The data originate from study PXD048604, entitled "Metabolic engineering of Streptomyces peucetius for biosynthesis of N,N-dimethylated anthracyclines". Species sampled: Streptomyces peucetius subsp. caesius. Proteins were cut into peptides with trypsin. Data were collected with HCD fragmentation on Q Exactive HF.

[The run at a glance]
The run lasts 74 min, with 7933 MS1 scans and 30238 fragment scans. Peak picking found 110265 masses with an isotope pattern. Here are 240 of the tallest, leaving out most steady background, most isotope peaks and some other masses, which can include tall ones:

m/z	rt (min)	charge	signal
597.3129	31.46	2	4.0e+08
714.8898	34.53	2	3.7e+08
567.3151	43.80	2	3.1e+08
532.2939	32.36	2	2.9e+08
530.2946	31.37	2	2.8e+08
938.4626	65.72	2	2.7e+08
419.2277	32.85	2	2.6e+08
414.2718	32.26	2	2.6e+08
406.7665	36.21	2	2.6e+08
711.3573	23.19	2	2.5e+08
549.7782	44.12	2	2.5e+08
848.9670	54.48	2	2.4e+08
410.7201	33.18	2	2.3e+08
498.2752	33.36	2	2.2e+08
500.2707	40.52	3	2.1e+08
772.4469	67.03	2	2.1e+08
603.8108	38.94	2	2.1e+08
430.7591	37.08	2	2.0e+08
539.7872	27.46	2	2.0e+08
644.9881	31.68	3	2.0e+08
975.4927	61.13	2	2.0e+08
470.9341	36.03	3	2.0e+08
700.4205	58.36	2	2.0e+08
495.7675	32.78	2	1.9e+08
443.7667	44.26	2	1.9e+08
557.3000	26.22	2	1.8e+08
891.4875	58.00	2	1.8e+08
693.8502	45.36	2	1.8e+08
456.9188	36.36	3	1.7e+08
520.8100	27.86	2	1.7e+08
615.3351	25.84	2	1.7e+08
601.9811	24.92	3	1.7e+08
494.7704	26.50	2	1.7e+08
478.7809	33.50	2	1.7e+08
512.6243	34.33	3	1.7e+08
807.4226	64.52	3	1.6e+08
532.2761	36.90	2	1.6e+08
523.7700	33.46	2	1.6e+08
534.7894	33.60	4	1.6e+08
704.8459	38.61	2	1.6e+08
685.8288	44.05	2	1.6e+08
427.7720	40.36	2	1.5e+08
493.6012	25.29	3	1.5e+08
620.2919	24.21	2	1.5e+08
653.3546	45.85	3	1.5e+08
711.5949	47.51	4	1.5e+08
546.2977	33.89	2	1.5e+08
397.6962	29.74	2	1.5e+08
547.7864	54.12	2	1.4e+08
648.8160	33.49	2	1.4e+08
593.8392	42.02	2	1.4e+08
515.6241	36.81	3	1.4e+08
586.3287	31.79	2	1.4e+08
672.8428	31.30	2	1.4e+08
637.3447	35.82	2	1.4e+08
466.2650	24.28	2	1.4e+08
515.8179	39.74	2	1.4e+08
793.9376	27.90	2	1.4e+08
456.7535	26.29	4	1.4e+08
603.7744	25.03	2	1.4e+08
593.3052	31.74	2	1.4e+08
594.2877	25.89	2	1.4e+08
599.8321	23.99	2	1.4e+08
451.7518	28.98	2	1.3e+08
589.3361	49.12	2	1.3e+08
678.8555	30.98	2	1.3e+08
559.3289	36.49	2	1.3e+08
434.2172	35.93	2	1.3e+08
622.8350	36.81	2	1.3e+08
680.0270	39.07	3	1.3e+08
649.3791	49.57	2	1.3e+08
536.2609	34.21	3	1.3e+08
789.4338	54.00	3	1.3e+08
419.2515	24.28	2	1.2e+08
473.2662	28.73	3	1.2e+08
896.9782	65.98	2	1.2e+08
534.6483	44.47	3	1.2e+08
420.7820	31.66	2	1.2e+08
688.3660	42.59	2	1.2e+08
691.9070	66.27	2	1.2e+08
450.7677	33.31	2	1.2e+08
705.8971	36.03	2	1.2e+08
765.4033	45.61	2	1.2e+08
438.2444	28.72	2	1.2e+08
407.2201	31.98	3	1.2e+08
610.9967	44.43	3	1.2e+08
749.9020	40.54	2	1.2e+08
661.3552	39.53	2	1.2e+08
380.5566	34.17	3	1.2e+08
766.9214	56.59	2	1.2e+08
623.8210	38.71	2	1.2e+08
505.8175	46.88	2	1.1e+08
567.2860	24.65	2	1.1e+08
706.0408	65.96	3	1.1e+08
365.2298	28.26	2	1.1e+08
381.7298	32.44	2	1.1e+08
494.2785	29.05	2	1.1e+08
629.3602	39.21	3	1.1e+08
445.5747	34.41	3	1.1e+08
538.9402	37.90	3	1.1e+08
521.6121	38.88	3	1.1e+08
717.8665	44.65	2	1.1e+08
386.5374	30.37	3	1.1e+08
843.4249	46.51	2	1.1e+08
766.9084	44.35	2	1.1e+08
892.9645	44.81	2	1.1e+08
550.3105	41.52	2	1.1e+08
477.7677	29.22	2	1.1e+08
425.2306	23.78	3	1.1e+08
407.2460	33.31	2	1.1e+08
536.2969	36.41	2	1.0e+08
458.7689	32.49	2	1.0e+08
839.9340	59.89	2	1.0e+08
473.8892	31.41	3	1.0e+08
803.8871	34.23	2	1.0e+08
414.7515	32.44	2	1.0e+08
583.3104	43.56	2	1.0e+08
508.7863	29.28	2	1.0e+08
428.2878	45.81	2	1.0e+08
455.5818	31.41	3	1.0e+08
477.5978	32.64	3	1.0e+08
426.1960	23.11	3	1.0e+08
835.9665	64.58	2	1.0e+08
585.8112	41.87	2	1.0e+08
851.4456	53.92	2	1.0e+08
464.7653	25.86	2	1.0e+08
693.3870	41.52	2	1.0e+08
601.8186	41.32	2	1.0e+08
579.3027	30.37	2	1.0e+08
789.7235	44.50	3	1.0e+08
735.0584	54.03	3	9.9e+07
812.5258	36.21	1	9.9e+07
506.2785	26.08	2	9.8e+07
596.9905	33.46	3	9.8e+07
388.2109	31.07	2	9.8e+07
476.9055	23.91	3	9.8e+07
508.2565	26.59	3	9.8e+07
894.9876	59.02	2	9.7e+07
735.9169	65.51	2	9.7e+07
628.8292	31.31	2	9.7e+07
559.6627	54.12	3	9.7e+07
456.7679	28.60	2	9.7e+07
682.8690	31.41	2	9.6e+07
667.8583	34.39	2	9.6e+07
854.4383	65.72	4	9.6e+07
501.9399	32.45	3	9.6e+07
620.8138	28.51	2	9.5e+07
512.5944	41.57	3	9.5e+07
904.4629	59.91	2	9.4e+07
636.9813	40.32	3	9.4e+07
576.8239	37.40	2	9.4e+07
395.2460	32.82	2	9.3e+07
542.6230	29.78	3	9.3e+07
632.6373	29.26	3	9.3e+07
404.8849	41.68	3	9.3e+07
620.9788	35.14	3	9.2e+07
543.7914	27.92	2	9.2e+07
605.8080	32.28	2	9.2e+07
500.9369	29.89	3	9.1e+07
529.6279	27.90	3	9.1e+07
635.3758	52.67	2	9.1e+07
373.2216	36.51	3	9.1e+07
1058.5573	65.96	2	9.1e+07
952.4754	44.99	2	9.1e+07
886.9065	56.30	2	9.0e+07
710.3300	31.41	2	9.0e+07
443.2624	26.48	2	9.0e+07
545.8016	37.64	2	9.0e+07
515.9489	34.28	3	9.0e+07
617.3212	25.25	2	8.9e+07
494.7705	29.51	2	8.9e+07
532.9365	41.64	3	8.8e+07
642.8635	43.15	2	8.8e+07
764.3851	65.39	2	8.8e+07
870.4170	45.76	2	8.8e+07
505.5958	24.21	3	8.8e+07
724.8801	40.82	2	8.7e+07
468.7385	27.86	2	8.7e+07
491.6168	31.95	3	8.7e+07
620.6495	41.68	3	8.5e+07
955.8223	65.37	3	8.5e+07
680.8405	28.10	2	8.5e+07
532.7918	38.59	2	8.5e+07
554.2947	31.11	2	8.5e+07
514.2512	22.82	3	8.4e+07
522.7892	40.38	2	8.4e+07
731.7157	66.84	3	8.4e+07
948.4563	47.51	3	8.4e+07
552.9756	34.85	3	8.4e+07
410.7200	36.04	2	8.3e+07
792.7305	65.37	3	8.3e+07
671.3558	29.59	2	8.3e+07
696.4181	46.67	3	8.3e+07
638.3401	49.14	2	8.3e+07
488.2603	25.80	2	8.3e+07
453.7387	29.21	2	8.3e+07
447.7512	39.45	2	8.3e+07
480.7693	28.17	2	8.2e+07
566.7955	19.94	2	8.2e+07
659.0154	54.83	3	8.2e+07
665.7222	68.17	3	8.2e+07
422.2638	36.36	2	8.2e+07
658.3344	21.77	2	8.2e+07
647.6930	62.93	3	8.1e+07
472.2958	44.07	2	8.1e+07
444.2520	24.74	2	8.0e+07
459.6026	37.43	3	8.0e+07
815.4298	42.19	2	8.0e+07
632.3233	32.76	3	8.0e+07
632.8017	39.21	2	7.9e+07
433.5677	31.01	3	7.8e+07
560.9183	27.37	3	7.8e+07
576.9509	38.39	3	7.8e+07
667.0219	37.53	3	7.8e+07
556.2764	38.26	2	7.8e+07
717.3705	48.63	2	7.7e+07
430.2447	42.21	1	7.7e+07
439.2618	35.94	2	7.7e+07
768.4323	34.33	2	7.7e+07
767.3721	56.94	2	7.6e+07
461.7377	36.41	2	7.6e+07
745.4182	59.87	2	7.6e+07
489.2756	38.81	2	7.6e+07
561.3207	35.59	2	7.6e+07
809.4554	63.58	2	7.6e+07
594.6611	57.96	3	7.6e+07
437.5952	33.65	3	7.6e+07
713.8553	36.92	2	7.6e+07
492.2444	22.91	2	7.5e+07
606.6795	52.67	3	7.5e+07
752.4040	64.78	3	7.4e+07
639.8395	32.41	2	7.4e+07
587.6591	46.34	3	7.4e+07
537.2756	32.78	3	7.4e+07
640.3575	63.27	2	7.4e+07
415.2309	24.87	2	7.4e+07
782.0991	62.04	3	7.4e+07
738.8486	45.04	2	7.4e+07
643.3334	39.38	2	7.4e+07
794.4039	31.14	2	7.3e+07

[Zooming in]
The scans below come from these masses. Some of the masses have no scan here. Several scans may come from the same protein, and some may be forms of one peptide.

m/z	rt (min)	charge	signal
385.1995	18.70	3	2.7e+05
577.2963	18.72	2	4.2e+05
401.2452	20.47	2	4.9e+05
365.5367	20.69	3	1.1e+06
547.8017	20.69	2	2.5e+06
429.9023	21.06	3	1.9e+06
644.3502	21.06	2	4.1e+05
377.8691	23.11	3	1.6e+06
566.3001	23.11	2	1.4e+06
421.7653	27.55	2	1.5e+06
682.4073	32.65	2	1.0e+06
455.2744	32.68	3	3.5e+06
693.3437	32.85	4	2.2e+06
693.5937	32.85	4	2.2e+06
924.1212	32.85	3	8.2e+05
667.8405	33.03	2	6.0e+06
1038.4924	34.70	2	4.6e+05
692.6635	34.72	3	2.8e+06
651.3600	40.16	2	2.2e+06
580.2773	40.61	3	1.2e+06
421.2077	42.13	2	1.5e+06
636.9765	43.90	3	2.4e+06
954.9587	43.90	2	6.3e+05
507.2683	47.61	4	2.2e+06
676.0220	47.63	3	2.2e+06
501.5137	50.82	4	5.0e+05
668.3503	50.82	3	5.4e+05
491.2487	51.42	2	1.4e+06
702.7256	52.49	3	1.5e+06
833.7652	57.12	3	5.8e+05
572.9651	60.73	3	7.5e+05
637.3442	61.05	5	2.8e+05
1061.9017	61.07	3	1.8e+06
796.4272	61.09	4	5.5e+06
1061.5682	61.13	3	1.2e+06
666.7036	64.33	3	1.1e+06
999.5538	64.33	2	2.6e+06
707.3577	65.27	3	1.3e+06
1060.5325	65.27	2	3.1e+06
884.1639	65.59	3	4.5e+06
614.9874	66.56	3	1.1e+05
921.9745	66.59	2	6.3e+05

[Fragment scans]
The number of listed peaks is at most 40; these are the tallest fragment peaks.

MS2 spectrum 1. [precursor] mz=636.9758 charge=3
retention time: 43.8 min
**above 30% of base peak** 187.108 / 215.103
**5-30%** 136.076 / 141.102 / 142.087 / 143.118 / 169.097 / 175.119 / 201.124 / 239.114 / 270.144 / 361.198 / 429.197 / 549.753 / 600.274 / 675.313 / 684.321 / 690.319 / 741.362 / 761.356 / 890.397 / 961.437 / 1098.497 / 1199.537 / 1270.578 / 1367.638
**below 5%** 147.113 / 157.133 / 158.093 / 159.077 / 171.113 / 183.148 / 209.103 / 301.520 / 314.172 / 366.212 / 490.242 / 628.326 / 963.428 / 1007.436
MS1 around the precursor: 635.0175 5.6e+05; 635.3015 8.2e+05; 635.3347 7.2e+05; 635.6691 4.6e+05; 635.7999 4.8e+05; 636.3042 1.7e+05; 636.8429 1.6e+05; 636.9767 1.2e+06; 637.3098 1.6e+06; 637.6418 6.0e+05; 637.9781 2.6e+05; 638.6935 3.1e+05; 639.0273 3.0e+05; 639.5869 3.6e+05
Annotation:
187.108 → a2
215.103 → b2
961.437 → y8
684.321 → y12++
361.198 → y2
169.097 → internal-PA
890.397 → y7
175.119 → y1
1098.497 → y9
239.114 → internal-TH
761.356 → y6
1367.638 → y12
549.753 → y9++
429.197 → b4
1199.537 → y10
690.319 → y5
600.274 → y10++
675.313 → y12-H2O++
1270.578 → y11
141.102 → internal-PA-CO
270.144 → internal-PAT
490.242 → y3
314.172 → b3
209.103 → internal-HA
158.093 → y1-NH3
Candidate sequences:
  DVVDIPATHAEAAEEWR [0.99]

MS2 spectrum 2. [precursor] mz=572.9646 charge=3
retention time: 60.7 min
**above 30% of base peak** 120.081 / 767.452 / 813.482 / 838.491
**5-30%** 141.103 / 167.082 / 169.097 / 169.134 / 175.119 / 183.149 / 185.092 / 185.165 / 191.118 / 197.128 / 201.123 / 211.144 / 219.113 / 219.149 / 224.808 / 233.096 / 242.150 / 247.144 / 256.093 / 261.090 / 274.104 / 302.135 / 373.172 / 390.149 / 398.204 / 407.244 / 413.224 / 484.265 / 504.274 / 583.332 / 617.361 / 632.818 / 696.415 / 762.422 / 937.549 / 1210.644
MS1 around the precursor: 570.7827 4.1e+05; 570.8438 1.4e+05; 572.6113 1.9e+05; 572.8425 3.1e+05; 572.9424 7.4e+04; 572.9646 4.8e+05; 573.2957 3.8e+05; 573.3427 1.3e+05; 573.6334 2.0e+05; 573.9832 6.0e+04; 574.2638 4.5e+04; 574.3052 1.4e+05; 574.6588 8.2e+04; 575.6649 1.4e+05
Annotation:
120.081 → Imm-F
838.491 → y8
767.452 → y7
219.149 → internal-FV-CO
583.332 → y5
484.265 → y4
233.096 → a2
696.415 → y6
175.119 → y1
261.090 → b2
390.149 → b3-H2O
373.172 → internal-VASD
274.104 → internal-ASD
256.093 → internal-ASD-H2O
413.224 → y3
247.144 → internal-FV
1210.644 → y12
242.150 → internal-VAA
302.135 → internal-SDV
937.549 → y9
Candidate sequences:
  EMFVASDVAALVAHTR [0.99]
From: Glutamine--fructose-6-phosphate aminotransferase [isomerizing] (glmS, A0ABY6I5J6)

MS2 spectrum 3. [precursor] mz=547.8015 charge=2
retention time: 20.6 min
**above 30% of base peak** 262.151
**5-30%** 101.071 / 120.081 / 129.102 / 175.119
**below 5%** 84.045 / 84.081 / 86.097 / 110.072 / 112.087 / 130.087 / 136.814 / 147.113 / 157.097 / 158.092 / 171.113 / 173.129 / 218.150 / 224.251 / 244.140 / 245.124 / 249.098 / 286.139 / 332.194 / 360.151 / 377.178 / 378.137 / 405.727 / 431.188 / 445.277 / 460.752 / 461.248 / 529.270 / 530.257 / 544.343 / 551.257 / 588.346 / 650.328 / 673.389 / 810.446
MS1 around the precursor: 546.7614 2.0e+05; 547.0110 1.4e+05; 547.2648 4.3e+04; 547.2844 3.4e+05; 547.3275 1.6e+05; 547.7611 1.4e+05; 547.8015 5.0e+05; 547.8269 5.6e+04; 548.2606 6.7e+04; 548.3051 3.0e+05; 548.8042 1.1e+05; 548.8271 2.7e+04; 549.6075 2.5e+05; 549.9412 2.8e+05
Annotation:
129.102 → a2
101.071 → Imm-Q
461.248 → y8-NH3++
84.081 → Imm-K-NH3
110.072 → Imm-H
147.113 → y1
460.752 → y8-H2O++
810.446 → y7
218.150 → y2
673.389 → y6
130.087 → y1-NH3
405.727 → y7++
157.097 → b2
445.277 → y4
650.328 → b6
544.343 → y5
551.257 → b5
332.194 → y3
86.097 → Imm-L/I
84.045 → Imm-E-H2O
Candidate sequences:
  GVQHEVLNAK [0.99]

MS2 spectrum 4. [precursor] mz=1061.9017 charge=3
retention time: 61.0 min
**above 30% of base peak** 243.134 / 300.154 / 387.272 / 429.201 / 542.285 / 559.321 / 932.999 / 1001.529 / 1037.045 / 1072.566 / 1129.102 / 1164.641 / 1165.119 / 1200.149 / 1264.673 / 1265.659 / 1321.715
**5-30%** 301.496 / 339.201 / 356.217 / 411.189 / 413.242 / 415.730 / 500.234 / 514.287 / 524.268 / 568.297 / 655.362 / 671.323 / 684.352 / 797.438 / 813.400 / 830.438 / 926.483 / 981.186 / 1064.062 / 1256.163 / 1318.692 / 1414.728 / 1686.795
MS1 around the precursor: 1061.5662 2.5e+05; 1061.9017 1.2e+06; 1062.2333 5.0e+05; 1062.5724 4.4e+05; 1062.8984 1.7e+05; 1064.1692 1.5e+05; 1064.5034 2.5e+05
Annotation:
932.999 → y18++
387.272 → y3
1001.529 → y19++
243.134 → b2
559.321 → y5
1072.566 → y21++
1037.045 → y20++
1264.673 → y25++
1129.102 → y22++
1164.641 → y23++
542.285 → b5
1200.149 → y24++
300.154 → internal-ELG
429.201 → internal-ELGE
926.483 → b9
655.362 → b6
514.287 → a5
1318.692 → b13
1256.163 → y25-NH3++
524.268 → b5-H2O
830.438 → y7
415.730 → y7++
413.242 → b4
356.217 → b3
1064.062 → y21-NH3++
Candidate sequences:
  IELGEIEAALAAHPSVAQAAVVPDRDGDIVR picked at isotope +1 [0.99]

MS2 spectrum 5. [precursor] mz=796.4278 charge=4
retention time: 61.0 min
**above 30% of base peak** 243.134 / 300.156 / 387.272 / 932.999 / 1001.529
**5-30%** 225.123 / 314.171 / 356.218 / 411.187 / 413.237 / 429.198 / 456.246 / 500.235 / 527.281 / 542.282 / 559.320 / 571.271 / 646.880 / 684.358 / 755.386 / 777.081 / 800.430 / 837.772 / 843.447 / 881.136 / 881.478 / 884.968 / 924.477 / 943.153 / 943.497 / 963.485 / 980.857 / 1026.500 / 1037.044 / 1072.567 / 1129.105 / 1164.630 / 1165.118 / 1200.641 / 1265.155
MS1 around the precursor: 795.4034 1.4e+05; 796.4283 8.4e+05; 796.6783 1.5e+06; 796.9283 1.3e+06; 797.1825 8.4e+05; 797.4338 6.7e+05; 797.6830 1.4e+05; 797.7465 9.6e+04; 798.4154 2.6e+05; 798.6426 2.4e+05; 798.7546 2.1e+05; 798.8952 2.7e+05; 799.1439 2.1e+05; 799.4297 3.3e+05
Annotation:
243.134 → b2
932.999 → y18++
300.156 → internal-ELG
1001.529 → y19++
387.272 → y3
1037.044 → y20++
1072.567 → y21++
559.320 → y5
1129.105 → y22++
881.478 → y26+++ isotope
843.447 → y25+++
429.198 → internal-ELGE
800.430 → y24+++
1164.630 → y23++
542.282 → b5
980.857 → y29+++
924.477 → y18-NH3++
413.237 → b4
881.136 → y26+++
314.171 → internal-IEA
356.218 → b3
943.153 → y28+++
225.123 → b2-H2O
Candidate sequences:
  IELGEIEAALAAHPSVAQAAVVPDRDGDIVR [0.90]

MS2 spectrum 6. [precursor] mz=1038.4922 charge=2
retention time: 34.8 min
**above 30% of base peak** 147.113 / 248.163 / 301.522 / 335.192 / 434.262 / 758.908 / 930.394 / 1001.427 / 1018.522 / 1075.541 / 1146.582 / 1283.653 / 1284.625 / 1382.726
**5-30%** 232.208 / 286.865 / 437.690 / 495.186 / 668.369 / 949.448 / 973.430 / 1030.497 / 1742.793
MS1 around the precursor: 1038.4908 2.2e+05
Annotation:
1283.653 → y12
335.192 → y3
1075.541 → y10
1146.582 → y11
1382.726 → y13
930.394 → b9
434.262 → y4
1001.427 → b10
248.163 → y2
1018.522 → y9
147.113 → y1
Candidate sequences:
  EADGGTYVHAGPEVC[+57.0215]VVSTK [0.90]
From: Glutamine--fructose-6-phosphate aminotransferase [isomerizing] (glmS, A0ABY6I5J6)

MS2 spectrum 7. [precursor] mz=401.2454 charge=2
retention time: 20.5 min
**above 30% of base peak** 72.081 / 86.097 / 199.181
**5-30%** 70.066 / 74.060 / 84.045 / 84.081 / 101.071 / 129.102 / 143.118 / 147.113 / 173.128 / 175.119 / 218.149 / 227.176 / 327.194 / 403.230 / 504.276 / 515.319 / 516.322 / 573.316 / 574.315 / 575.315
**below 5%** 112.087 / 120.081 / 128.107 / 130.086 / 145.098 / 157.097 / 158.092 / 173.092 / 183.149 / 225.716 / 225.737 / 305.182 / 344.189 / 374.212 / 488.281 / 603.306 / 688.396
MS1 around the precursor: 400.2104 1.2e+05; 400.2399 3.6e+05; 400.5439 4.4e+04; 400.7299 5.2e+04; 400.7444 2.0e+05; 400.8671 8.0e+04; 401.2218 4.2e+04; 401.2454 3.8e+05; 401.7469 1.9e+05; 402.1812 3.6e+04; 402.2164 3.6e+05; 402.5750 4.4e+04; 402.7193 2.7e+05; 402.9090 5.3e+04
Annotation:
86.097 → Imm-L/I
199.181 → a2
575.315 → y6
129.102 → y1-H2O
101.071 → Imm-Q
227.176 → b2
504.276 → y5
403.230 → y4
74.060 → Imm-T
84.045 → Imm-Q-NH3
147.113 → y1
84.081 → Imm-K-NH3
218.149 → y2
173.092 → internal-AT
145.098 → internal-AT-CO
130.086 → y1-NH3
688.396 → y7
Candidate sequences:
  LLATGQAK [0.95]
From: Beta-ketoacyl-[acyl-carrier-protein] synthase III (fabH, A0ABY6I4M9)

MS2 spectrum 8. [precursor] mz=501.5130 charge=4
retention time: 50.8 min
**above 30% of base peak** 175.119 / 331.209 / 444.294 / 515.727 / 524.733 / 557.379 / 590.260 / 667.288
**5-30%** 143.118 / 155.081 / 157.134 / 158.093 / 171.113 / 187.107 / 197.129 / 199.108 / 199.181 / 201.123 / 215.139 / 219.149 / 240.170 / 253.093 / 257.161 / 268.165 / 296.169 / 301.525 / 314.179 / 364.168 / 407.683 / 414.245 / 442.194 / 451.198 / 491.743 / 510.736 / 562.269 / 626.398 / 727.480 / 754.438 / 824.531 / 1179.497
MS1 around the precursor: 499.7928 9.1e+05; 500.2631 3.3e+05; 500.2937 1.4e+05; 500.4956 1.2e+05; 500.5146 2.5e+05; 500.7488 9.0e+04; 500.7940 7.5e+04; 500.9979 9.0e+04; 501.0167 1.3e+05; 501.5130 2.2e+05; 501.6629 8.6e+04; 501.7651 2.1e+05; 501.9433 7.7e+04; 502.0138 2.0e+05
Annotation:
331.209 → y3
444.294 → y4
175.119 → y1
557.379 → y5
590.260 → b5
524.733 → b9++
515.727 → b9-H2O++
667.288 → b12++
155.081 → internal-PG
442.194 → b8-H2O++
1179.497 → b10
158.093 → y1-NH3
727.480 → y7
201.123 → internal-SL
253.093 → b2
268.165 → internal-PGI
314.179 → y3-NH3
824.531 → y8
562.269 → a5
143.118 → internal-GI-CO
451.198 → b8++
364.168 → b6++
171.113 → internal-GI
407.683 → b7++
257.161 → y2-NH3
Candidate sequences:
  HDSLHHSSFMPGILLGVR [0.99]
From: 4-hydroxy-tetrahydrodipicolinate reductase (dapB, A0ABY6ICP3)

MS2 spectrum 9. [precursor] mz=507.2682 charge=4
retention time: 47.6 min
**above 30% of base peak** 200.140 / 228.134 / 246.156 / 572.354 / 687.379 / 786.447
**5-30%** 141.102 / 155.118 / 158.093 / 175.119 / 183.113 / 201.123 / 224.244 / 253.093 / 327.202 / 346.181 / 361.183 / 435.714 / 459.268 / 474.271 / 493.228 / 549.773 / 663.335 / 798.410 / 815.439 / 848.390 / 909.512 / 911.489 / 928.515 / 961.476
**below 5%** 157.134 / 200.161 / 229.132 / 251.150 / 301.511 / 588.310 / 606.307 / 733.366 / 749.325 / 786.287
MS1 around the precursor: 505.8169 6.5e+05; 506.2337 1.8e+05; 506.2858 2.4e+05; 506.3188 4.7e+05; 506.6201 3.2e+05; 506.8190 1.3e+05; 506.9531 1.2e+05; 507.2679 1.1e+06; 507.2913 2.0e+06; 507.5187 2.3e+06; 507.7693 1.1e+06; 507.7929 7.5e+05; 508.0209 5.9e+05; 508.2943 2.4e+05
Annotation:
246.156 → y2
228.134 → internal-LGG
361.183 → y3
175.119 → y1
961.476 → b8
549.773 → b9++
663.335 → b12++
815.439 → y8
798.410 → y8-NH3
474.271 → y4
911.489 → y9-NH3
201.123 → a2
158.093 → y1-NH3
928.515 → y9
588.310 → y5
606.307 → b10++
229.132 → y2-NH3
Candidate sequences:
  IDDRFNTVHLGGLNLDAR [0.99]
From: Glutamine--fructose-6-phosphate aminotransferase [isomerizing] (glmS, A0ABY6I5J6)

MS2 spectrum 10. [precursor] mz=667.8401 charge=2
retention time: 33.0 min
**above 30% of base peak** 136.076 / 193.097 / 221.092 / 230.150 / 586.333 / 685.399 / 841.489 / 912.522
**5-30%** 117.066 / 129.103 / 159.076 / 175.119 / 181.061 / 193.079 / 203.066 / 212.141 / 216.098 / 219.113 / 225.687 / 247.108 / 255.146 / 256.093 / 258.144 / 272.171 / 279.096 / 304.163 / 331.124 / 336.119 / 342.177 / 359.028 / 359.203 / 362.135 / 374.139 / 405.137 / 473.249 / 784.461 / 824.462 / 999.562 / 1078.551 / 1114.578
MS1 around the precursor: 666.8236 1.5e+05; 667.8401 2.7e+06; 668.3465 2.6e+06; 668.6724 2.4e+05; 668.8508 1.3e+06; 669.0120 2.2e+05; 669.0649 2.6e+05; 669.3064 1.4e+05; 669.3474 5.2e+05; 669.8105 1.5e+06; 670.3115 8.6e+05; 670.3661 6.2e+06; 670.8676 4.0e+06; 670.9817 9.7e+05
Annotation:
841.489 → y8
685.399 → y6
193.097 → a2
136.076 → Imm-Y
586.333 → y5
221.092 → b2
912.522 → y9
999.562 → y10
473.249 → y4
336.119 → b3
784.461 → y7
175.119 → y1
255.146 → y2-NH3
359.203 → y3
1114.578 → y11
272.171 → y2
203.066 → internal-DS
331.124 → internal-DSAG
216.098 → internal-SAG
159.076 → internal-SA
342.177 → y3-NH3
279.096 → internal-YD
405.137 → b4-H2O
824.462 → y8-NH3
Candidate sequences:
  GYDSAGVVINSPR [0.99]
From: Glutamine--fructose-6-phosphate aminotransferase [isomerizing] (glmS, A0ABY6I5J6)

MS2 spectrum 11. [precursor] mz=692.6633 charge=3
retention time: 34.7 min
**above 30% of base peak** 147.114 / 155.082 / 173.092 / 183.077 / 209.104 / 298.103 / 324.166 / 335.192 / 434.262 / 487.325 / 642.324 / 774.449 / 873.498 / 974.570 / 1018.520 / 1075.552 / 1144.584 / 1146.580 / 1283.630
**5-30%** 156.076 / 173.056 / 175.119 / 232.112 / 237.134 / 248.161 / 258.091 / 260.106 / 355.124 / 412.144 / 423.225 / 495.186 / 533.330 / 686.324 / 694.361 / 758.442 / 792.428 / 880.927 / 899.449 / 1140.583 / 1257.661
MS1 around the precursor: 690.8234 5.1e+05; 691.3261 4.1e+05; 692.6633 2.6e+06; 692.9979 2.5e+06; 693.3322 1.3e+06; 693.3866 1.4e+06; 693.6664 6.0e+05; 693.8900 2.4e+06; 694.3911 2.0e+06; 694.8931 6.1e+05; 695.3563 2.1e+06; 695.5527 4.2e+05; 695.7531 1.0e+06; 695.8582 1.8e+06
The same neutral mass as scan 6, in a different charge state and at about the same time. The peaks in common include scan 6's y1, y2, y3, y4, y9, y10, y11 and y12.
Annotation:
155.082 → internal-GP
173.092 → a2
183.077 → b2-H2O
1075.552 → y10
335.192 → y3
1146.580 → y11
298.103 → b3-H2O
642.324 → y12++
1283.630 → y12
434.262 → y4
147.114 → y1
1018.520 → y9
209.104 → internal-HA
792.428 → y7
248.161 → y2
355.124 → b4-H2O
533.330 → y5
260.106 → internal-VC[+57.0215]
237.134 → internal-VH
880.927 → y17++
173.056 → internal-DG
232.112 → internal-VC[+57.0215]-CO
412.144 → b5-H2O
Candidate sequences:
  EADGGTYVHAGPEVC[+57.0215]VVSTK [0.99]
From: Glutamine--fructose-6-phosphate aminotransferase [isomerizing] (glmS, A0ABY6I5J6)

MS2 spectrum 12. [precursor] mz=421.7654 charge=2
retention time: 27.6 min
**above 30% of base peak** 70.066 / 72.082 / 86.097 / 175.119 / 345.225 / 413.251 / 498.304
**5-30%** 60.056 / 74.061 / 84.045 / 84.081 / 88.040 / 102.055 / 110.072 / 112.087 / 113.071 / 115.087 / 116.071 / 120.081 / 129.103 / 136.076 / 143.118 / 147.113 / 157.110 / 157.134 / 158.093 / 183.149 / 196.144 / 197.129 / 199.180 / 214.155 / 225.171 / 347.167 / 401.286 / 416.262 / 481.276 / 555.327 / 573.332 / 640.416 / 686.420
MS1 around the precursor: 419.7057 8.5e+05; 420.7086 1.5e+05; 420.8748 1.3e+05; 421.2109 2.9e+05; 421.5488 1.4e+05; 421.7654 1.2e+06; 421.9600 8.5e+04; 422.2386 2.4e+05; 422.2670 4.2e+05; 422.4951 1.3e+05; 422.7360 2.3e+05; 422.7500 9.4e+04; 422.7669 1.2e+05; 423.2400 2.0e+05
Annotation:
86.097 → Imm-L/I
175.119 → y1
345.225 → y3
413.251 → prec-NH3++
498.304 → b4
158.093 → y1-NH3
112.087 → Imm-R-NH3
88.040 → Imm-D
555.327 → b5
157.110 → y1-H2O
573.332 → y5
686.420 → y6
481.276 → b4-NH3
Candidate sequences:
  RIIDGLR [0.90]
  RIIDGIR [0.05]
Mass alone cannot separate the I and L versions.
From: Glutamine--fructose-6-phosphate aminotransferase [isomerizing] (glmS, A0ABY6I5J6)

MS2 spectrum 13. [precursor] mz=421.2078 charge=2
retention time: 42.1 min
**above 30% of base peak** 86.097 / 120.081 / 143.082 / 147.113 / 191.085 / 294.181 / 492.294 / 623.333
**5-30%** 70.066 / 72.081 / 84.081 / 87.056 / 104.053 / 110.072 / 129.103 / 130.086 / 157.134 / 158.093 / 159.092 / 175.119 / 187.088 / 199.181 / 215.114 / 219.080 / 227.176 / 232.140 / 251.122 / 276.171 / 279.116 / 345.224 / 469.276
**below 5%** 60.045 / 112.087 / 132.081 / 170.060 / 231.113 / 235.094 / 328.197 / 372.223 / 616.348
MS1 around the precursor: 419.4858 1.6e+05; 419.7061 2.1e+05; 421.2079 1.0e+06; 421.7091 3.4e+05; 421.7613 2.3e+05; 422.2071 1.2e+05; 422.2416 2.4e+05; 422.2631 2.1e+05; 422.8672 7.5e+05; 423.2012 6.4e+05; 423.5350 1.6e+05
Annotation:
120.081 → Imm-F
191.085 → a2
86.097 → Imm-L/I
492.294 → y4
623.333 → y5
219.080 → b2
104.053 → Imm-M
175.119 → y1
345.224 → y3
251.122 → internal-MF-CO
279.116 → internal-MF
232.140 → y2
215.114 → y2-NH3
158.093 → y1-NH3
328.197 → y3-NH3
112.087 → Imm-R-NH3
60.045 → a1
Candidate sequences:
  SMMFIGR [0.99]
From: Glutamine--fructose-6-phosphate aminotransferase [isomerizing] (glmS, A0ABY6I5J6)

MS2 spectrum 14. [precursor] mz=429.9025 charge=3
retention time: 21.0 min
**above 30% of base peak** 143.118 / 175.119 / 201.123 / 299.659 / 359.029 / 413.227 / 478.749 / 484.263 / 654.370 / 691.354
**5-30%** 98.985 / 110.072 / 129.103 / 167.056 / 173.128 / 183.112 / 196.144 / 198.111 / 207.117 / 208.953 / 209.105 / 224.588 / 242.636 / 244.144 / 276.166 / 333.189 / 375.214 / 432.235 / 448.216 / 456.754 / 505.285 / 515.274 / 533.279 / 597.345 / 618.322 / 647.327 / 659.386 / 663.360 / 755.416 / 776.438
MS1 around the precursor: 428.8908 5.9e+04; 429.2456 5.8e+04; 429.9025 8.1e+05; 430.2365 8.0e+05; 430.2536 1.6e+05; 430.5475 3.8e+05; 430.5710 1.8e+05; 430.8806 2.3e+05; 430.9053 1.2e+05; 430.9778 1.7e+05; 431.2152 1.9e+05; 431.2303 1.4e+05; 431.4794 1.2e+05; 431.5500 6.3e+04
Annotation:
484.263 → y4
691.354 → b7
413.227 → y3
654.370 → y6
175.119 → y1
276.166 → y2
242.636 → y4++
110.072 → Imm-H
207.117 → y3++
515.274 → b5-H2O
209.105 → internal-AH
533.279 → b5
432.235 → b4
597.345 → y5
663.360 → a7
755.416 → y7
198.111 → y3-H2O++
375.214 → b3
505.285 → a5
Candidate sequences:
  RFAGTTGIAHTR [0.99]
From: Glutamine--fructose-6-phosphate aminotransferase [isomerizing] (glmS, A0ABY6I5J6)

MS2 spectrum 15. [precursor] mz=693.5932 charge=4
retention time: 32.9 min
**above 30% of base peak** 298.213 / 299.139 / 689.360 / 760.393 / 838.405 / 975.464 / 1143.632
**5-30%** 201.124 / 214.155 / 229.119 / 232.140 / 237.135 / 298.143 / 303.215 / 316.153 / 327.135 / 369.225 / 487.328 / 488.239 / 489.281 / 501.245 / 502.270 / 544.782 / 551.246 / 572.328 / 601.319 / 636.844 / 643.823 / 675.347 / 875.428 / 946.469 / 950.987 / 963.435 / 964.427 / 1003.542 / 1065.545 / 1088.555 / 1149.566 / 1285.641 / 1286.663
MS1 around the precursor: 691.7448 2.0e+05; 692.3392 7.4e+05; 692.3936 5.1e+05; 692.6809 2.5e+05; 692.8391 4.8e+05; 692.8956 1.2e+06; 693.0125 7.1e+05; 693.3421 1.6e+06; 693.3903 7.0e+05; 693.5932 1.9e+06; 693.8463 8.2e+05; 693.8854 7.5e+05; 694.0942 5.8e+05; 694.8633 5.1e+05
Annotation:
299.139 → a2
760.393 → y8
689.360 → y7
1285.641 → y13
488.239 → y5-NH3
950.987 → y18++
327.135 → b2
1149.566 → y22-NH3++
875.428 → y9
316.153 → internal-ESV
298.143 → internal-ESV-H2O
946.469 → y10
Candidate sequences:
  YYESVEVVELHHPNKADAPSGTATR picked at isotope +1 [0.90]
From: 4-hydroxy-tetrahydrodipicolinate reductase (dapB, A0ABY6ICP3)

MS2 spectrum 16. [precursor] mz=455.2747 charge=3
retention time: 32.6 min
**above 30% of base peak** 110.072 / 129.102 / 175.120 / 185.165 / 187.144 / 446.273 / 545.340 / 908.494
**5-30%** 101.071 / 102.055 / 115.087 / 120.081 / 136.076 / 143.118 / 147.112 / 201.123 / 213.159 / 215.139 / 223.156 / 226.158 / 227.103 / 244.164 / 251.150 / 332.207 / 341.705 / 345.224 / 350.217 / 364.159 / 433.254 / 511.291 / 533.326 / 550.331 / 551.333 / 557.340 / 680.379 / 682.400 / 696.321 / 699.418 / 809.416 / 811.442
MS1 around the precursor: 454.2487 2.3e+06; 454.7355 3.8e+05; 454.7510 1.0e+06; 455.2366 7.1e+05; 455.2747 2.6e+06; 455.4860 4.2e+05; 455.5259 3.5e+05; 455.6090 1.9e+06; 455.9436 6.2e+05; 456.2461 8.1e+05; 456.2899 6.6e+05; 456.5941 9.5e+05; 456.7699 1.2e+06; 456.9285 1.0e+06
Annotation:
187.144 → a2
110.072 → Imm-H
446.273 → y4
175.120 → y1
545.340 → y5
908.494 → y8
102.055 → Imm-E
341.705 → b6++
345.224 → y3
511.291 → y9++
201.123 → internal-VT
364.159 → internal-PEH
215.139 → b2
227.103 → internal-PE
811.442 → y7
Candidate sequences:
  TLKLPEHVTVAR [0.99]
From: Beta-ketoacyl-[acyl-carrier-protein] synthase III (fabH, A0ABY6I4M9)

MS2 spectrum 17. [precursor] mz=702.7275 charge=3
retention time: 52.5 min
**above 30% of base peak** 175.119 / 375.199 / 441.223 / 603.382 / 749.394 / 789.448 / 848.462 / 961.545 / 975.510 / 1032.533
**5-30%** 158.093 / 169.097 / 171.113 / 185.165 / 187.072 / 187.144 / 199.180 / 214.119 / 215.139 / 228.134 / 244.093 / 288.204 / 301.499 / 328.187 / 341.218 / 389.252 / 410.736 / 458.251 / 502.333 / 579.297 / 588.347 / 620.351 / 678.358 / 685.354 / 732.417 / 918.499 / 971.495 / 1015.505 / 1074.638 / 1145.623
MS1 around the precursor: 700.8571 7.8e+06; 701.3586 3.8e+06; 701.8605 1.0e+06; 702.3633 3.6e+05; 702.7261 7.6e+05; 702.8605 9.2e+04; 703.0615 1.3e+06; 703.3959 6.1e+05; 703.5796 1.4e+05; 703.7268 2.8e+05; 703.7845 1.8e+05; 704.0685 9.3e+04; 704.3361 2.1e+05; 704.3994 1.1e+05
Annotation:
1032.533 → y10
789.448 → y7
175.119 → y1
848.462 → b8
961.545 → b9
375.199 → b7++
603.382 → y5
749.394 → b7
975.510 → y9
389.252 → y3
187.072 → internal-GE
1145.623 → y11
502.333 → y4
620.351 → b6
732.417 → y6
1074.638 → b10
171.113 → b2
244.093 → internal-GGE
228.134 → internal-LGG
1015.505 → y10-NH3
187.144 → internal-TL-CO
288.204 → y2
215.139 → internal-TL
158.093 → y1-NH3
341.218 → internal-LLGG
Candidate sequences:
  GLLAHQEVLLGGEGETLTIR [0.99]
From: 4-hydroxy-tetrahydrodipicolinate reductase (dapB, A0ABY6ICP3)

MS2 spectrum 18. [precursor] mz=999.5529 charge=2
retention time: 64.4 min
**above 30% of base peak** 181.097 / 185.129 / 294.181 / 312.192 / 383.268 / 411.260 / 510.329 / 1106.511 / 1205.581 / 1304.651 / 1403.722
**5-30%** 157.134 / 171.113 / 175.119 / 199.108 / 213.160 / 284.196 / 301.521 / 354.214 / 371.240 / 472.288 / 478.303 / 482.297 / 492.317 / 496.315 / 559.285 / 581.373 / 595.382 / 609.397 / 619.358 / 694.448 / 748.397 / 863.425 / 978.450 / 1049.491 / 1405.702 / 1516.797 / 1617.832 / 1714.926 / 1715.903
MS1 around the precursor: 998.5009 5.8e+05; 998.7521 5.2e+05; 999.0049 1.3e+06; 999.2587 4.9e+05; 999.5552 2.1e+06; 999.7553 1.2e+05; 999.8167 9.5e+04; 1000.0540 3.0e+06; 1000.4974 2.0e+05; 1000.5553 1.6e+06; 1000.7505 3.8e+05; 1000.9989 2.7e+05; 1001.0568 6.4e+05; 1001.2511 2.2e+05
Annotation:
1106.511 → y10
1205.581 → y11
1304.651 → y12
411.260 → internal-VPTL
312.192 → internal-PTL
1403.722 → y13
294.181 → internal-PTL-H2O
510.329 → internal-PTLVV
185.129 → b2
181.097 → internal-PT-H2O
863.425 → y7
199.108 → internal-PT
748.397 → y6
595.382 → b6
371.240 → y3
1049.491 → y9
157.134 → a2
978.450 → y8
284.196 → b3
1516.797 → y14
694.448 → b7
175.119 → y1
619.358 → y5
609.397 → internal-PTLVVV
1617.832 → y15
171.113 → internal-AV
472.288 → y4
354.214 → y3-NH3
213.160 → internal-LV
482.297 → b5
Candidate sequences:
  IAVPTLVVVGADDEFTPVR [0.99]

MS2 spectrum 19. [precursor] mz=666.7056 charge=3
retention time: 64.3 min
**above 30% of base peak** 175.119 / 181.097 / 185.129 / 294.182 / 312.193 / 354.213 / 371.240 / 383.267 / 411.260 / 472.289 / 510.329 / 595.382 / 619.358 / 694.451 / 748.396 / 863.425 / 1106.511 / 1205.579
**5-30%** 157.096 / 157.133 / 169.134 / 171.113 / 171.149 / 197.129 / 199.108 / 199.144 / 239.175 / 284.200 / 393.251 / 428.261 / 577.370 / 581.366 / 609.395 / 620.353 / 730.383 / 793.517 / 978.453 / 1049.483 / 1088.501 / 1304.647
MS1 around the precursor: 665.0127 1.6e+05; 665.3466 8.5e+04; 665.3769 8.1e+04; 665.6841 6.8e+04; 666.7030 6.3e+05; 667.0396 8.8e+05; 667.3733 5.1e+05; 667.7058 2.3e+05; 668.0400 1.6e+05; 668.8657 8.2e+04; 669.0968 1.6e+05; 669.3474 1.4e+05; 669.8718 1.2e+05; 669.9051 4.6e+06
Same neutral mass as scan 18, in a different charge state and at about the same time. The peaks in common include that scan's y5, y6, y7, y8, y9, y10, y11 and y12.
Annotation:
1106.511 → y10
371.240 → y3
185.129 → b2
411.260 → internal-VPTL
619.358 → y5
472.289 → y4
595.382 → b6
175.119 → y1
294.182 → internal-PTL-H2O
748.396 → y6
863.425 → y7
312.193 → internal-PTL
510.329 → internal-PTLVV
694.451 → b7
1205.579 → y11
354.213 → y3-NH3
181.097 → internal-PT-H2O
978.453 → y8
157.133 → a2
171.149 → internal-VV-CO
284.200 → b3
1049.483 → y9
1304.647 → y12
199.108 → internal-PT
169.134 → internal-VP-CO
577.370 → b6-H2O
197.129 → internal-VP
199.144 → internal-VV
1088.501 → y10-H2O
609.395 → internal-PTLVVV
171.113 → internal-AV
157.096 → internal-VG
730.383 → y6-H2O
793.517 → b8
Candidate sequences:
  IAVPTLVVVGADDEFTPVR [0.99]

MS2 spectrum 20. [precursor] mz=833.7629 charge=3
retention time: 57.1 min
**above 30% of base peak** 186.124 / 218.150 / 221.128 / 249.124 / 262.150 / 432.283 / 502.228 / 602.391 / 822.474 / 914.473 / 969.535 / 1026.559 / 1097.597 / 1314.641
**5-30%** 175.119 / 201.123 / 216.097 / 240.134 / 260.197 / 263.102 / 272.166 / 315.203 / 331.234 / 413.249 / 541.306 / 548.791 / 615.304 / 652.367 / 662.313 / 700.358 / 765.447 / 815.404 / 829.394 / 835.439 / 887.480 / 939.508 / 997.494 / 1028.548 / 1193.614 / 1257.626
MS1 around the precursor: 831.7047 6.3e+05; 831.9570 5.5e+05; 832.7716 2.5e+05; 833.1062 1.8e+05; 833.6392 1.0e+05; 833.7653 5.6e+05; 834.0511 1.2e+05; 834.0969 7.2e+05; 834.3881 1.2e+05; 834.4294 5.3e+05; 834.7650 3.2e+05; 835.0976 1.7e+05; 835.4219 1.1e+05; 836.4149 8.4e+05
Annotation:
1026.559 → y10
822.474 → y8
914.473 → b10
1097.597 → y11
432.283 → y4
602.391 → y6
1314.641 → y13
969.535 → y9
218.150 → y2
186.124 → internal-GK
502.228 → internal-PAAFD
240.134 → internal-PAA
331.234 → y3
413.249 → b5
201.123 → y2-NH3
216.097 → internal-SAG
263.102 → internal-FD
765.447 → y7
548.791 → b12-H2O++
652.367 → b8
1257.626 → y12
Candidate sequences:
  VGAGKPAAFDISAGC[+57.0215]AGFGYGLTLAK [0.99]
From: Beta-ketoacyl-[acyl-carrier-protein] synthase III (fabH, A0ABY6I4M9)

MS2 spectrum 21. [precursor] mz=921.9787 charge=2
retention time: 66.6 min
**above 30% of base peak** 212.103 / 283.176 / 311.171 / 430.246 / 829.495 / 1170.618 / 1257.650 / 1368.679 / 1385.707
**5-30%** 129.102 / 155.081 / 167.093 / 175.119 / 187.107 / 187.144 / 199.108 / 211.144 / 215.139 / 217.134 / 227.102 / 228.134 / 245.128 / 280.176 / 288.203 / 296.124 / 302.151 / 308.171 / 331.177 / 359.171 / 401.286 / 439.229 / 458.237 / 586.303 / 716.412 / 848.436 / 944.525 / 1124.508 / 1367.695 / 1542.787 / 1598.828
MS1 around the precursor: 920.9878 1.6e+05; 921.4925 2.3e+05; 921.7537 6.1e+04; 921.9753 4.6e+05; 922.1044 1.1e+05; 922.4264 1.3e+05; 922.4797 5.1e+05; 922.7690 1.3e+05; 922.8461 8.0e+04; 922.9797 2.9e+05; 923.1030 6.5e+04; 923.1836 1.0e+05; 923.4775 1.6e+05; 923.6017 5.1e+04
Annotation:
1170.618 → y9
1257.650 → y10
430.246 → a5
311.171 → internal-PGGV
1385.707 → y11
212.103 → internal-PGG
1368.679 → y11-NH3
829.495 → y6
175.119 → y1
1598.828 → y14
217.134 → a2
439.229 → internal-PGGVQ
848.436 → y15++
458.237 → b5
359.171 → b4
1367.695 → y11-H2O
944.525 → y7
155.081 → internal-PG
245.128 → b2
331.177 → a4
716.412 → y5
401.286 → y3
586.303 → b6
228.134 → internal-VQ
227.102 → internal-PE
302.151 → b3
288.203 → y2
199.108 → internal-PE-CO
Candidate sequences:
  FPGGVQSPEDLWELLR [0.99]

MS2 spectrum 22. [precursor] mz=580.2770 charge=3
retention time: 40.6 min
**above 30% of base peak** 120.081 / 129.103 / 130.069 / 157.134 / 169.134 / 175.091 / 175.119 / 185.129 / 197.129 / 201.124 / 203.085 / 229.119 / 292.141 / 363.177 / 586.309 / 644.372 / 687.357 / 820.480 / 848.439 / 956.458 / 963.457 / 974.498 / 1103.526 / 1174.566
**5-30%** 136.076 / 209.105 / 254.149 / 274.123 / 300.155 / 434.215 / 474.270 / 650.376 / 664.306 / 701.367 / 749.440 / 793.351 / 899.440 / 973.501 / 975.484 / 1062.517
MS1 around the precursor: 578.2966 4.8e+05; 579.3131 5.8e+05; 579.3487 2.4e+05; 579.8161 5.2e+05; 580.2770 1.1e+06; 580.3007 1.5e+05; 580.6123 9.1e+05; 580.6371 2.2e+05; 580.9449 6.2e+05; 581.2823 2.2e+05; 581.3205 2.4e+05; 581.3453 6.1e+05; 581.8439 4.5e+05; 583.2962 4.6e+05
Annotation:
175.091 → a2
203.085 → b2
175.119 → y1
1103.526 → y9
586.309 → y4
687.357 → y5
956.458 → y8
1174.566 → y10
363.177 → internal-APGH
120.081 → Imm-F
292.141 → internal-PGH
899.440 → y7
274.123 → b3
Candidate sequences:
  MAAPGHAFGPDTPWQR [0.99]

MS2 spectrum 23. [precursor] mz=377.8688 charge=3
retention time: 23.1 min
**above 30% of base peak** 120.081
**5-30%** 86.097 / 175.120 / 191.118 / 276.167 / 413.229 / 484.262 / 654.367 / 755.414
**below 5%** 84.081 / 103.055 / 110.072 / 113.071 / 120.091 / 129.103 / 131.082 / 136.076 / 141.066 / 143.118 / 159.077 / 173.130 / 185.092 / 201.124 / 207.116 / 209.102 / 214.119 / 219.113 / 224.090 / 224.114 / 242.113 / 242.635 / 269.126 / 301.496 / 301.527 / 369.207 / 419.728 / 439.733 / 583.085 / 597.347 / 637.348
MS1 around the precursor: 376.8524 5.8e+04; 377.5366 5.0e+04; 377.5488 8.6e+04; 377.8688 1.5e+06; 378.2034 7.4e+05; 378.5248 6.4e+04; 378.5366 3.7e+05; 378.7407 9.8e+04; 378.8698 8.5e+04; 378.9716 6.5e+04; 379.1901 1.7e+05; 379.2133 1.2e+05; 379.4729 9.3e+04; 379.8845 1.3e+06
Compared with scan 14, this peptide measures about 156.10 Da lighter. Recurring here: scan 14's y2, y3, y3++, y4, y4++, y5, y6 and y7. Shifted by that mass: that scan's b3 to 219.113 (b2 here).
Annotation:
120.081 → Imm-F
484.262 → y4
191.118 → a2
654.367 → y6
86.097 → Imm-L/I
175.120 → y1
755.414 → y7
413.229 → y3
276.167 → y2
597.347 → y5
110.072 → Imm-H
131.082 → internal-GT-CO
219.113 → b2
159.077 → internal-GT
369.207 → y7-H2O++
242.635 → y4++
209.102 → internal-AH
141.066 → internal-GT-H2O
207.116 → y3++
419.728 → y8-H2O++
637.348 → y6-NH3
Candidate sequences:
  FAGTTGIAHTR [0.99]
From: Glutamine--fructose-6-phosphate aminotransferase [isomerizing] (glmS, A0ABY6I5J6)

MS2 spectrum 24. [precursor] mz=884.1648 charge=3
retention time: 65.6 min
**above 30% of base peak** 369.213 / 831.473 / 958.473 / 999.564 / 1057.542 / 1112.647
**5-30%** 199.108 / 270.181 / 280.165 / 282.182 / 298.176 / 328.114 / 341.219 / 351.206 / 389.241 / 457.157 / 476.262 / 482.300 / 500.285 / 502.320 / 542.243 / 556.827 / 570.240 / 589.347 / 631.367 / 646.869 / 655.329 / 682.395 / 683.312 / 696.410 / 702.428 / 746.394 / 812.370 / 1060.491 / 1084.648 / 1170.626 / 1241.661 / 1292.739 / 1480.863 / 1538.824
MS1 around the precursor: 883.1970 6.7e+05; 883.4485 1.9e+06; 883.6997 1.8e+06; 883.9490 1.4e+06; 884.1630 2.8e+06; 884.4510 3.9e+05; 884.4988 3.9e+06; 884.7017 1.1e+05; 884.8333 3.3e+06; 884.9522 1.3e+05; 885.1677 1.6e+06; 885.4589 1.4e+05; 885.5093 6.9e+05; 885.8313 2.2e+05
Annotation:
1112.647 → b11
958.473 → y8
831.473 → b8
999.564 → b10
1057.542 → y9
369.213 → internal-PTVA
280.165 → internal-PTV-H2O
702.428 → b7
1241.661 → y11
1170.626 → y10
298.176 → internal-PTV
570.240 → internal-PDDEL
199.108 → internal-PT
589.347 → b6
457.157 → internal-PDDE
1084.648 → a11
556.827 → b11++
328.114 → internal-PDD
746.394 → y6
482.300 → internal-PTVAI
631.367 → y5
476.262 → b5
502.320 → y4
282.182 → internal-PLA
696.410 → b14-H2O++
1292.739 → b13-H2O
1538.824 → y14
646.869 → b13-H2O++
500.285 → b10++
389.241 → y3
1480.863 → b15
Candidate sequences:
  HGPLALIEPALPTVAIVPDDELLEK [0.99]
From: Glutamine--fructose-6-phosphate aminotransferase [isomerizing] (glmS, A0ABY6I5J6)

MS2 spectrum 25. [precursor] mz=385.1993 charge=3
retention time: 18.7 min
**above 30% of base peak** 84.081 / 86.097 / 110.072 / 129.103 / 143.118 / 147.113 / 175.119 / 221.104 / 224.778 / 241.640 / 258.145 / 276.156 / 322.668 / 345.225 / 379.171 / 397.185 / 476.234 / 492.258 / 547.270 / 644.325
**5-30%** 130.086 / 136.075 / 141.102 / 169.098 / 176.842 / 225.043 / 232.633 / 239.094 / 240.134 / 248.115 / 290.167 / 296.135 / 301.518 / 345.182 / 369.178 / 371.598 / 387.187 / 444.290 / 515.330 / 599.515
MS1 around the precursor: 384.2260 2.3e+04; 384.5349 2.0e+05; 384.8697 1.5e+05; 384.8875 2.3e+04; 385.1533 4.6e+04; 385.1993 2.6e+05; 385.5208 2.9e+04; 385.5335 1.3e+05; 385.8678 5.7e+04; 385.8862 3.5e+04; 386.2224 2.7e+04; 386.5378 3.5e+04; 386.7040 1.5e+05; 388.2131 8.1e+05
Annotation:
379.171 → b4-H2O
86.097 → Imm-L/I
476.234 → y4
110.072 → Imm-H
547.270 → y5
129.103 → y1-H2O
258.145 → y2-H2O
322.668 → y6++
397.185 → b4
644.325 → y6
84.081 → Imm-K-NH3
147.113 → y1
276.156 → y2
492.258 → b5-H2O
387.187 → y3-H2O
296.135 → b3
240.134 → internal-PAA
130.086 → y1-NH3
141.102 → internal-PA-CO
169.098 → internal-PA
369.178 → internal-PAAE
Candidate sequences:
  SAHTIPAAEEK [0.99]

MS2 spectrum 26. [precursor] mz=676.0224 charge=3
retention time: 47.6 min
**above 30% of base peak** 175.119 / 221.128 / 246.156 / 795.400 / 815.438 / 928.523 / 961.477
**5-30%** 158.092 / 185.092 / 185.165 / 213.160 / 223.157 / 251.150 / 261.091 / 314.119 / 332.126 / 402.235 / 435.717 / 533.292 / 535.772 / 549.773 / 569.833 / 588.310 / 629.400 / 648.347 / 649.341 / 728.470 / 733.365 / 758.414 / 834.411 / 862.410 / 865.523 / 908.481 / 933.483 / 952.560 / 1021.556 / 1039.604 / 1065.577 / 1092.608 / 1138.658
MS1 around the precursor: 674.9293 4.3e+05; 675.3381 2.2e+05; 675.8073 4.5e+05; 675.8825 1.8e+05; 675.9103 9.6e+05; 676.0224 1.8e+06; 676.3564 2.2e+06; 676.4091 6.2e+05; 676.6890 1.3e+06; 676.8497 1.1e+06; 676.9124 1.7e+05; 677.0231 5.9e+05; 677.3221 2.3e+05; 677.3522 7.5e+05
Same neutral mass as scan 9, at another charge and at about the same time. Recurring here: scan 9's b8, b9++, y1, y2, y5, y8 and y9.
Annotation:
246.156 → y2
815.438 → y8
961.477 → b8
928.523 → y9
175.119 → y1
933.483 → a8
862.410 → b7
549.773 → b9++
223.157 → internal-HL-CO
251.150 → internal-HL
758.414 → y7
1065.577 → y10
533.292 → y10++
834.411 → a7
158.092 → y1-NH3
588.310 → y5
Candidate sequences:
  IDDRFNTVHLGGLNLDAR [0.90]
From: Glutamine--fructose-6-phosphate aminotransferase [isomerizing] (glmS, A0ABY6I5J6)
Likely also present: VLVSSHVVELLR (2+), giving b2 213.160, y5 629.400, y6 728.470, y7 865.523, y8 952.560, y10 1138.658

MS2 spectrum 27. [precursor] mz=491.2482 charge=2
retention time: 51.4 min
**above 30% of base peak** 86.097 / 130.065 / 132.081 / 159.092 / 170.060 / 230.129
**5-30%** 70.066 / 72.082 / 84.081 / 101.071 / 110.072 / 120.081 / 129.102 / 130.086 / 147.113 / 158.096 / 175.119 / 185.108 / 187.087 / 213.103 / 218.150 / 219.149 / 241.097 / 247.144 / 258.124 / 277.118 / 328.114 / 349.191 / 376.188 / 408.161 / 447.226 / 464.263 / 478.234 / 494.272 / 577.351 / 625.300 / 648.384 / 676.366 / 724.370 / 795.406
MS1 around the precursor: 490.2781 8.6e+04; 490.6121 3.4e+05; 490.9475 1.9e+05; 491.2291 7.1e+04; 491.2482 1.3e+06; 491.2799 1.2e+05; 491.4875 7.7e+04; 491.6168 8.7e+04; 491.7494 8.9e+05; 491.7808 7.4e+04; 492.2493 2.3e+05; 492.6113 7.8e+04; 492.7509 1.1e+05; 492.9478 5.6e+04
Annotation:
159.092 → Imm-W
230.129 → a2
120.081 → Imm-F
258.124 → b2
349.191 → y3
625.300 → y5
724.370 → y6
795.406 → y7
277.118 → internal-FE
129.102 → y1-H2O
218.150 → y2
147.113 → y1
376.188 → internal-VFE
72.082 → Imm-V
478.234 → y4
84.081 → Imm-K-NH3
447.226 → internal-AVFE
130.086 → y1-NH3
247.144 → internal-VF
408.161 → internal-FEM
219.149 → internal-VF-CO
Candidate sequences:
  WAVFEMAK [0.99]
From: Beta-ketoacyl-[acyl-carrier-protein] synthase III (fabH, A0ABY6I4M9)

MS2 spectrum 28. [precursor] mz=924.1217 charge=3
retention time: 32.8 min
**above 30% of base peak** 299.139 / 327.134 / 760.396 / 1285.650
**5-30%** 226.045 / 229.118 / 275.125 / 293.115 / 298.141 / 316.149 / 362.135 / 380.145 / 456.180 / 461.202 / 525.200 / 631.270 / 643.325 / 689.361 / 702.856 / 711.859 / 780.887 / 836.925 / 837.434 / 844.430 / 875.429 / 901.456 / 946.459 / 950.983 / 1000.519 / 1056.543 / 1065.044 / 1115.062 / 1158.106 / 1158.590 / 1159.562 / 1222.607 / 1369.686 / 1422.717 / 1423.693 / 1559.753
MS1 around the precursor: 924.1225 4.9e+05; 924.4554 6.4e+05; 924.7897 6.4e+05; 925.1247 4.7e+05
Annotation:
299.139 → a2
1285.650 → y13
760.396 → y8
327.134 → b2
1065.044 → y20++
950.983 → y18++
1000.519 → y19++
1422.717 → y14
1222.607 → y23++
689.361 → y7
901.456 → y17++
456.180 → b3
293.115 → internal-YE
1158.106 → y22++
525.200 → b4-H2O
362.135 → internal-YES-H2O
836.925 → y16++
875.429 → y9
946.459 → y10
1056.543 → y11-H2O
643.325 → y13++
1559.753 → y15
275.125 → internal-HH
229.118 → internal-VE
380.145 → internal-YES
711.859 → y14++
702.856 → y14-H2O++
298.141 → internal-ESV-H2O
316.149 → internal-ESV
Candidate sequences:
  YYESVEVVELHHPNKADAPSGTATR [0.99]
From: 4-hydroxy-tetrahydrodipicolinate reductase (dapB, A0ABY6ICP3)

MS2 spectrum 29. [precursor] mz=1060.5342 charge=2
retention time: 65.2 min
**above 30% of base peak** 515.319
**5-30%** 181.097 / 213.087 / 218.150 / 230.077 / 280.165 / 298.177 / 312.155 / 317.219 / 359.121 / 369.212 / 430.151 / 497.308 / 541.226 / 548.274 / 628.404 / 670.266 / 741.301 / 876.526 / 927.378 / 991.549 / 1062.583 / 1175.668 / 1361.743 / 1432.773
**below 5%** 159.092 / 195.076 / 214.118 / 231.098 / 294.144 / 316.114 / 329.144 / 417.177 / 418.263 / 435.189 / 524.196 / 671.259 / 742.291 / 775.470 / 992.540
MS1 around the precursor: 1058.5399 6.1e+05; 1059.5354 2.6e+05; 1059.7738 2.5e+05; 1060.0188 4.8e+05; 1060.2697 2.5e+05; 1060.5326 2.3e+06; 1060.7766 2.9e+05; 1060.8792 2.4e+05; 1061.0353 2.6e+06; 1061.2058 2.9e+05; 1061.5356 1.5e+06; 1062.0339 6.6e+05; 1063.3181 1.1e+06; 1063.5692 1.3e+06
Annotation:
515.319 → y5
1062.583 → y10
1175.668 → y11
1361.743 → y12
369.212 → internal-PTVA
218.150 → y2
213.087 → b2-H2O
280.165 → internal-PTV-H2O
497.308 → y5-H2O
298.177 → internal-PTV
628.404 → y6
541.226 → b5-H2O
991.549 → y9
876.526 → y8
317.219 → y3
359.121 → internal-NDE
230.077 → internal-ND
670.266 → b6-H2O
741.301 → b7-H2O
312.155 → b3-H2O
1432.773 → y13
927.378 → b8-H2O
742.291 → b7-NH3
214.118 → internal-VN
316.114 → internal-DEA
329.144 → internal-VND
775.470 → y7
671.259 → b6-NH3
159.092 → Imm-W
435.189 → internal-ADTF
231.098 → b2
418.263 → y4
Candidate sequences:
  ETVNDEAWLADTFIPTVAK [0.99]

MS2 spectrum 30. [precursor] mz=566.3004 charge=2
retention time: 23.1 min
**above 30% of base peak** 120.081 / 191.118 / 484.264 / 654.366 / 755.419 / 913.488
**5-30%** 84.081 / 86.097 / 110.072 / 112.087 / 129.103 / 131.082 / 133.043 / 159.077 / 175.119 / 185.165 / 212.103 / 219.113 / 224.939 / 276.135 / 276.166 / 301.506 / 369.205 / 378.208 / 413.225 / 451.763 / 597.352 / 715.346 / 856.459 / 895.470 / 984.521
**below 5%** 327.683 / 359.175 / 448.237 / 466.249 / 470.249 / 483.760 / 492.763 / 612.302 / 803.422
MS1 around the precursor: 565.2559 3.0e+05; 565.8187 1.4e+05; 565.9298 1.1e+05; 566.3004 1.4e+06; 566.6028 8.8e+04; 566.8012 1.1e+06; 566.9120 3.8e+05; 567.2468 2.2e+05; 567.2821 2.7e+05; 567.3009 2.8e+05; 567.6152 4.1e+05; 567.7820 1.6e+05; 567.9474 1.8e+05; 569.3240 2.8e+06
The same neutral mass as scan 23, at another charge and at about the same time. Recurring here: scan 23's b2, y1, y2, y3, y4, y5, y6 and y7.
Annotation:
120.081 → Imm-F
191.118 → a2
913.488 → y9
654.366 → y6
484.264 → y4
755.419 → y7
219.113 → b2
86.097 → Imm-L/I
175.119 → y1
856.459 → y8
276.135 → b3
413.225 → y3
276.166 → y2
159.077 → internal-GT
112.087 → Imm-R-NH3
378.208 → y7++
110.072 → Imm-H
895.470 → y9-H2O
597.352 → y5
131.082 → internal-GT-CO
984.521 → y10
369.205 → y7-H2O++
466.249 → y4-H2O
359.175 → b4-H2O
448.237 → y9-H2O++
327.683 → y6++
492.763 → y10++
483.760 → y10-H2O++
Candidate sequences:
  FAGTTGIAHTR [0.99]
From: Glutamine--fructose-6-phosphate aminotransferase [isomerizing] (glmS, A0ABY6I5J6)

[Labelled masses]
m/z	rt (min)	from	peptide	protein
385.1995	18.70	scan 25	SAHTIPAAEEK	-
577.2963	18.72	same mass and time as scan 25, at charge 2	SAHTIPAAEEK	-
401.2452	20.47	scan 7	LLATGQAK	fabH
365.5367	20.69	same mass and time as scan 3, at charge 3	GVQHEVLNAK	-
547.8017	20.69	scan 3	GVQHEVLNAK	-
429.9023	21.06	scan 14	RFAGTTGIAHTR	glmS
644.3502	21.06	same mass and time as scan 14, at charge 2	RFAGTTGIAHTR	glmS
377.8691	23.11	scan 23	FAGTTGIAHTR	glmS
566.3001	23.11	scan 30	FAGTTGIAHTR	glmS
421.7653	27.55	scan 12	RIIDGLR	glmS
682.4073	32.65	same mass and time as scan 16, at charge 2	TLKLPEHVTVAR	fabH
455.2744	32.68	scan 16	TLKLPEHVTVAR	fabH
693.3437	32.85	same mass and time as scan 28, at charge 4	YYESVEVVELHHPNKADAPSGTATR	dapB
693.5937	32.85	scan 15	YYESVEVVELHHPNKADAPSGTATR picked at isotope +1	dapB
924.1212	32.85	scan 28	YYESVEVVELHHPNKADAPSGTATR	dapB
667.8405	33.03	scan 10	GYDSAGVVINSPR	glmS
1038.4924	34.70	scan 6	EADGGTYVHAGPEVC[+57.0215]VVSTK	glmS
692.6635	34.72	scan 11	EADGGTYVHAGPEVC[+57.0215]VVSTK	glmS
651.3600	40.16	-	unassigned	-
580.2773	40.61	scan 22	MAAPGHAFGPDTPWQR	-
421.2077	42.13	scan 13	SMMFIGR	glmS
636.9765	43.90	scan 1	DVVDIPATHAEAAEEWR	-
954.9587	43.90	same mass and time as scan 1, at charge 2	DVVDIPATHAEAAEEWR	-
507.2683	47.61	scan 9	IDDRFNTVHLGGLNLDAR	glmS
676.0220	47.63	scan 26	IDDRFNTVHLGGLNLDAR	glmS
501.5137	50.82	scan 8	HDSLHHSSFMPGILLGVR	dapB
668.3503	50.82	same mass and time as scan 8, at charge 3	HDSLHHSSFMPGILLGVR	dapB
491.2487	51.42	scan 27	WAVFEMAK	fabH
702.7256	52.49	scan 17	GLLAHQEVLLGGEGETLTIR	dapB
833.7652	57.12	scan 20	VGAGKPAAFDISAGC[+57.0215]AGFGYGLTLAK	fabH
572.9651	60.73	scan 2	EMFVASDVAALVAHTR	glmS
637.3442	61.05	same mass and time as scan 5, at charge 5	IELGEIEAALAAHPSVAQAAVVPDRDGDIVR	-
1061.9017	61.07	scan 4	IELGEIEAALAAHPSVAQAAVVPDRDGDIVR picked at isotope +1	-
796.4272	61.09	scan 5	IELGEIEAALAAHPSVAQAAVVPDRDGDIVR	-
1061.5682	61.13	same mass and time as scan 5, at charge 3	IELGEIEAALAAHPSVAQAAVVPDRDGDIVR	-
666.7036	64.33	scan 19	IAVPTLVVVGADDEFTPVR	-
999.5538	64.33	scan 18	IAVPTLVVVGADDEFTPVR	-
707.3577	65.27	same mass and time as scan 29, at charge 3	ETVNDEAWLADTFIPTVAK	-
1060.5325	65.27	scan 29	ETVNDEAWLADTFIPTVAK	-
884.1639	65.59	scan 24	HGPLALIEPALPTVAIVPDDELLEK	glmS
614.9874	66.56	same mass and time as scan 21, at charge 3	FPGGVQSPEDLWELLR	-
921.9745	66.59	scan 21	FPGGVQSPEDLWELLR	-

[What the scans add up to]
- Scans 2, 6, 9, 10, 11, 12, 13, 14, 23, 24, 26 and 30: 9 peptides of Glutamine--fructose-6-phosphate aminotransferase [isomerizing] (glmS, A0ABY6I5J6). These scans cover residues 28-40, 63-74, 187-202, 272-289, 385-404, 433-439, 467-473 and 505-529 of its 605 residues.
- Scans 7, 16, 20 and 27: 4 peptides of Beta-ketoacyl-[acyl-carrier-protein] synthase III (fabH, A0ABY6I4M9). These scans cover residues 108-133, 239-246, 281-292 and 312-319 of its 343 residues.
- Scans 8, 15, 17 and 28: 3 peptides of 4-hydroxy-tetrahydrodipicolinate reductase (dapB, A0ABY6ICP3). These scans cover residues 125-149 and 194-231 of its 250 residues.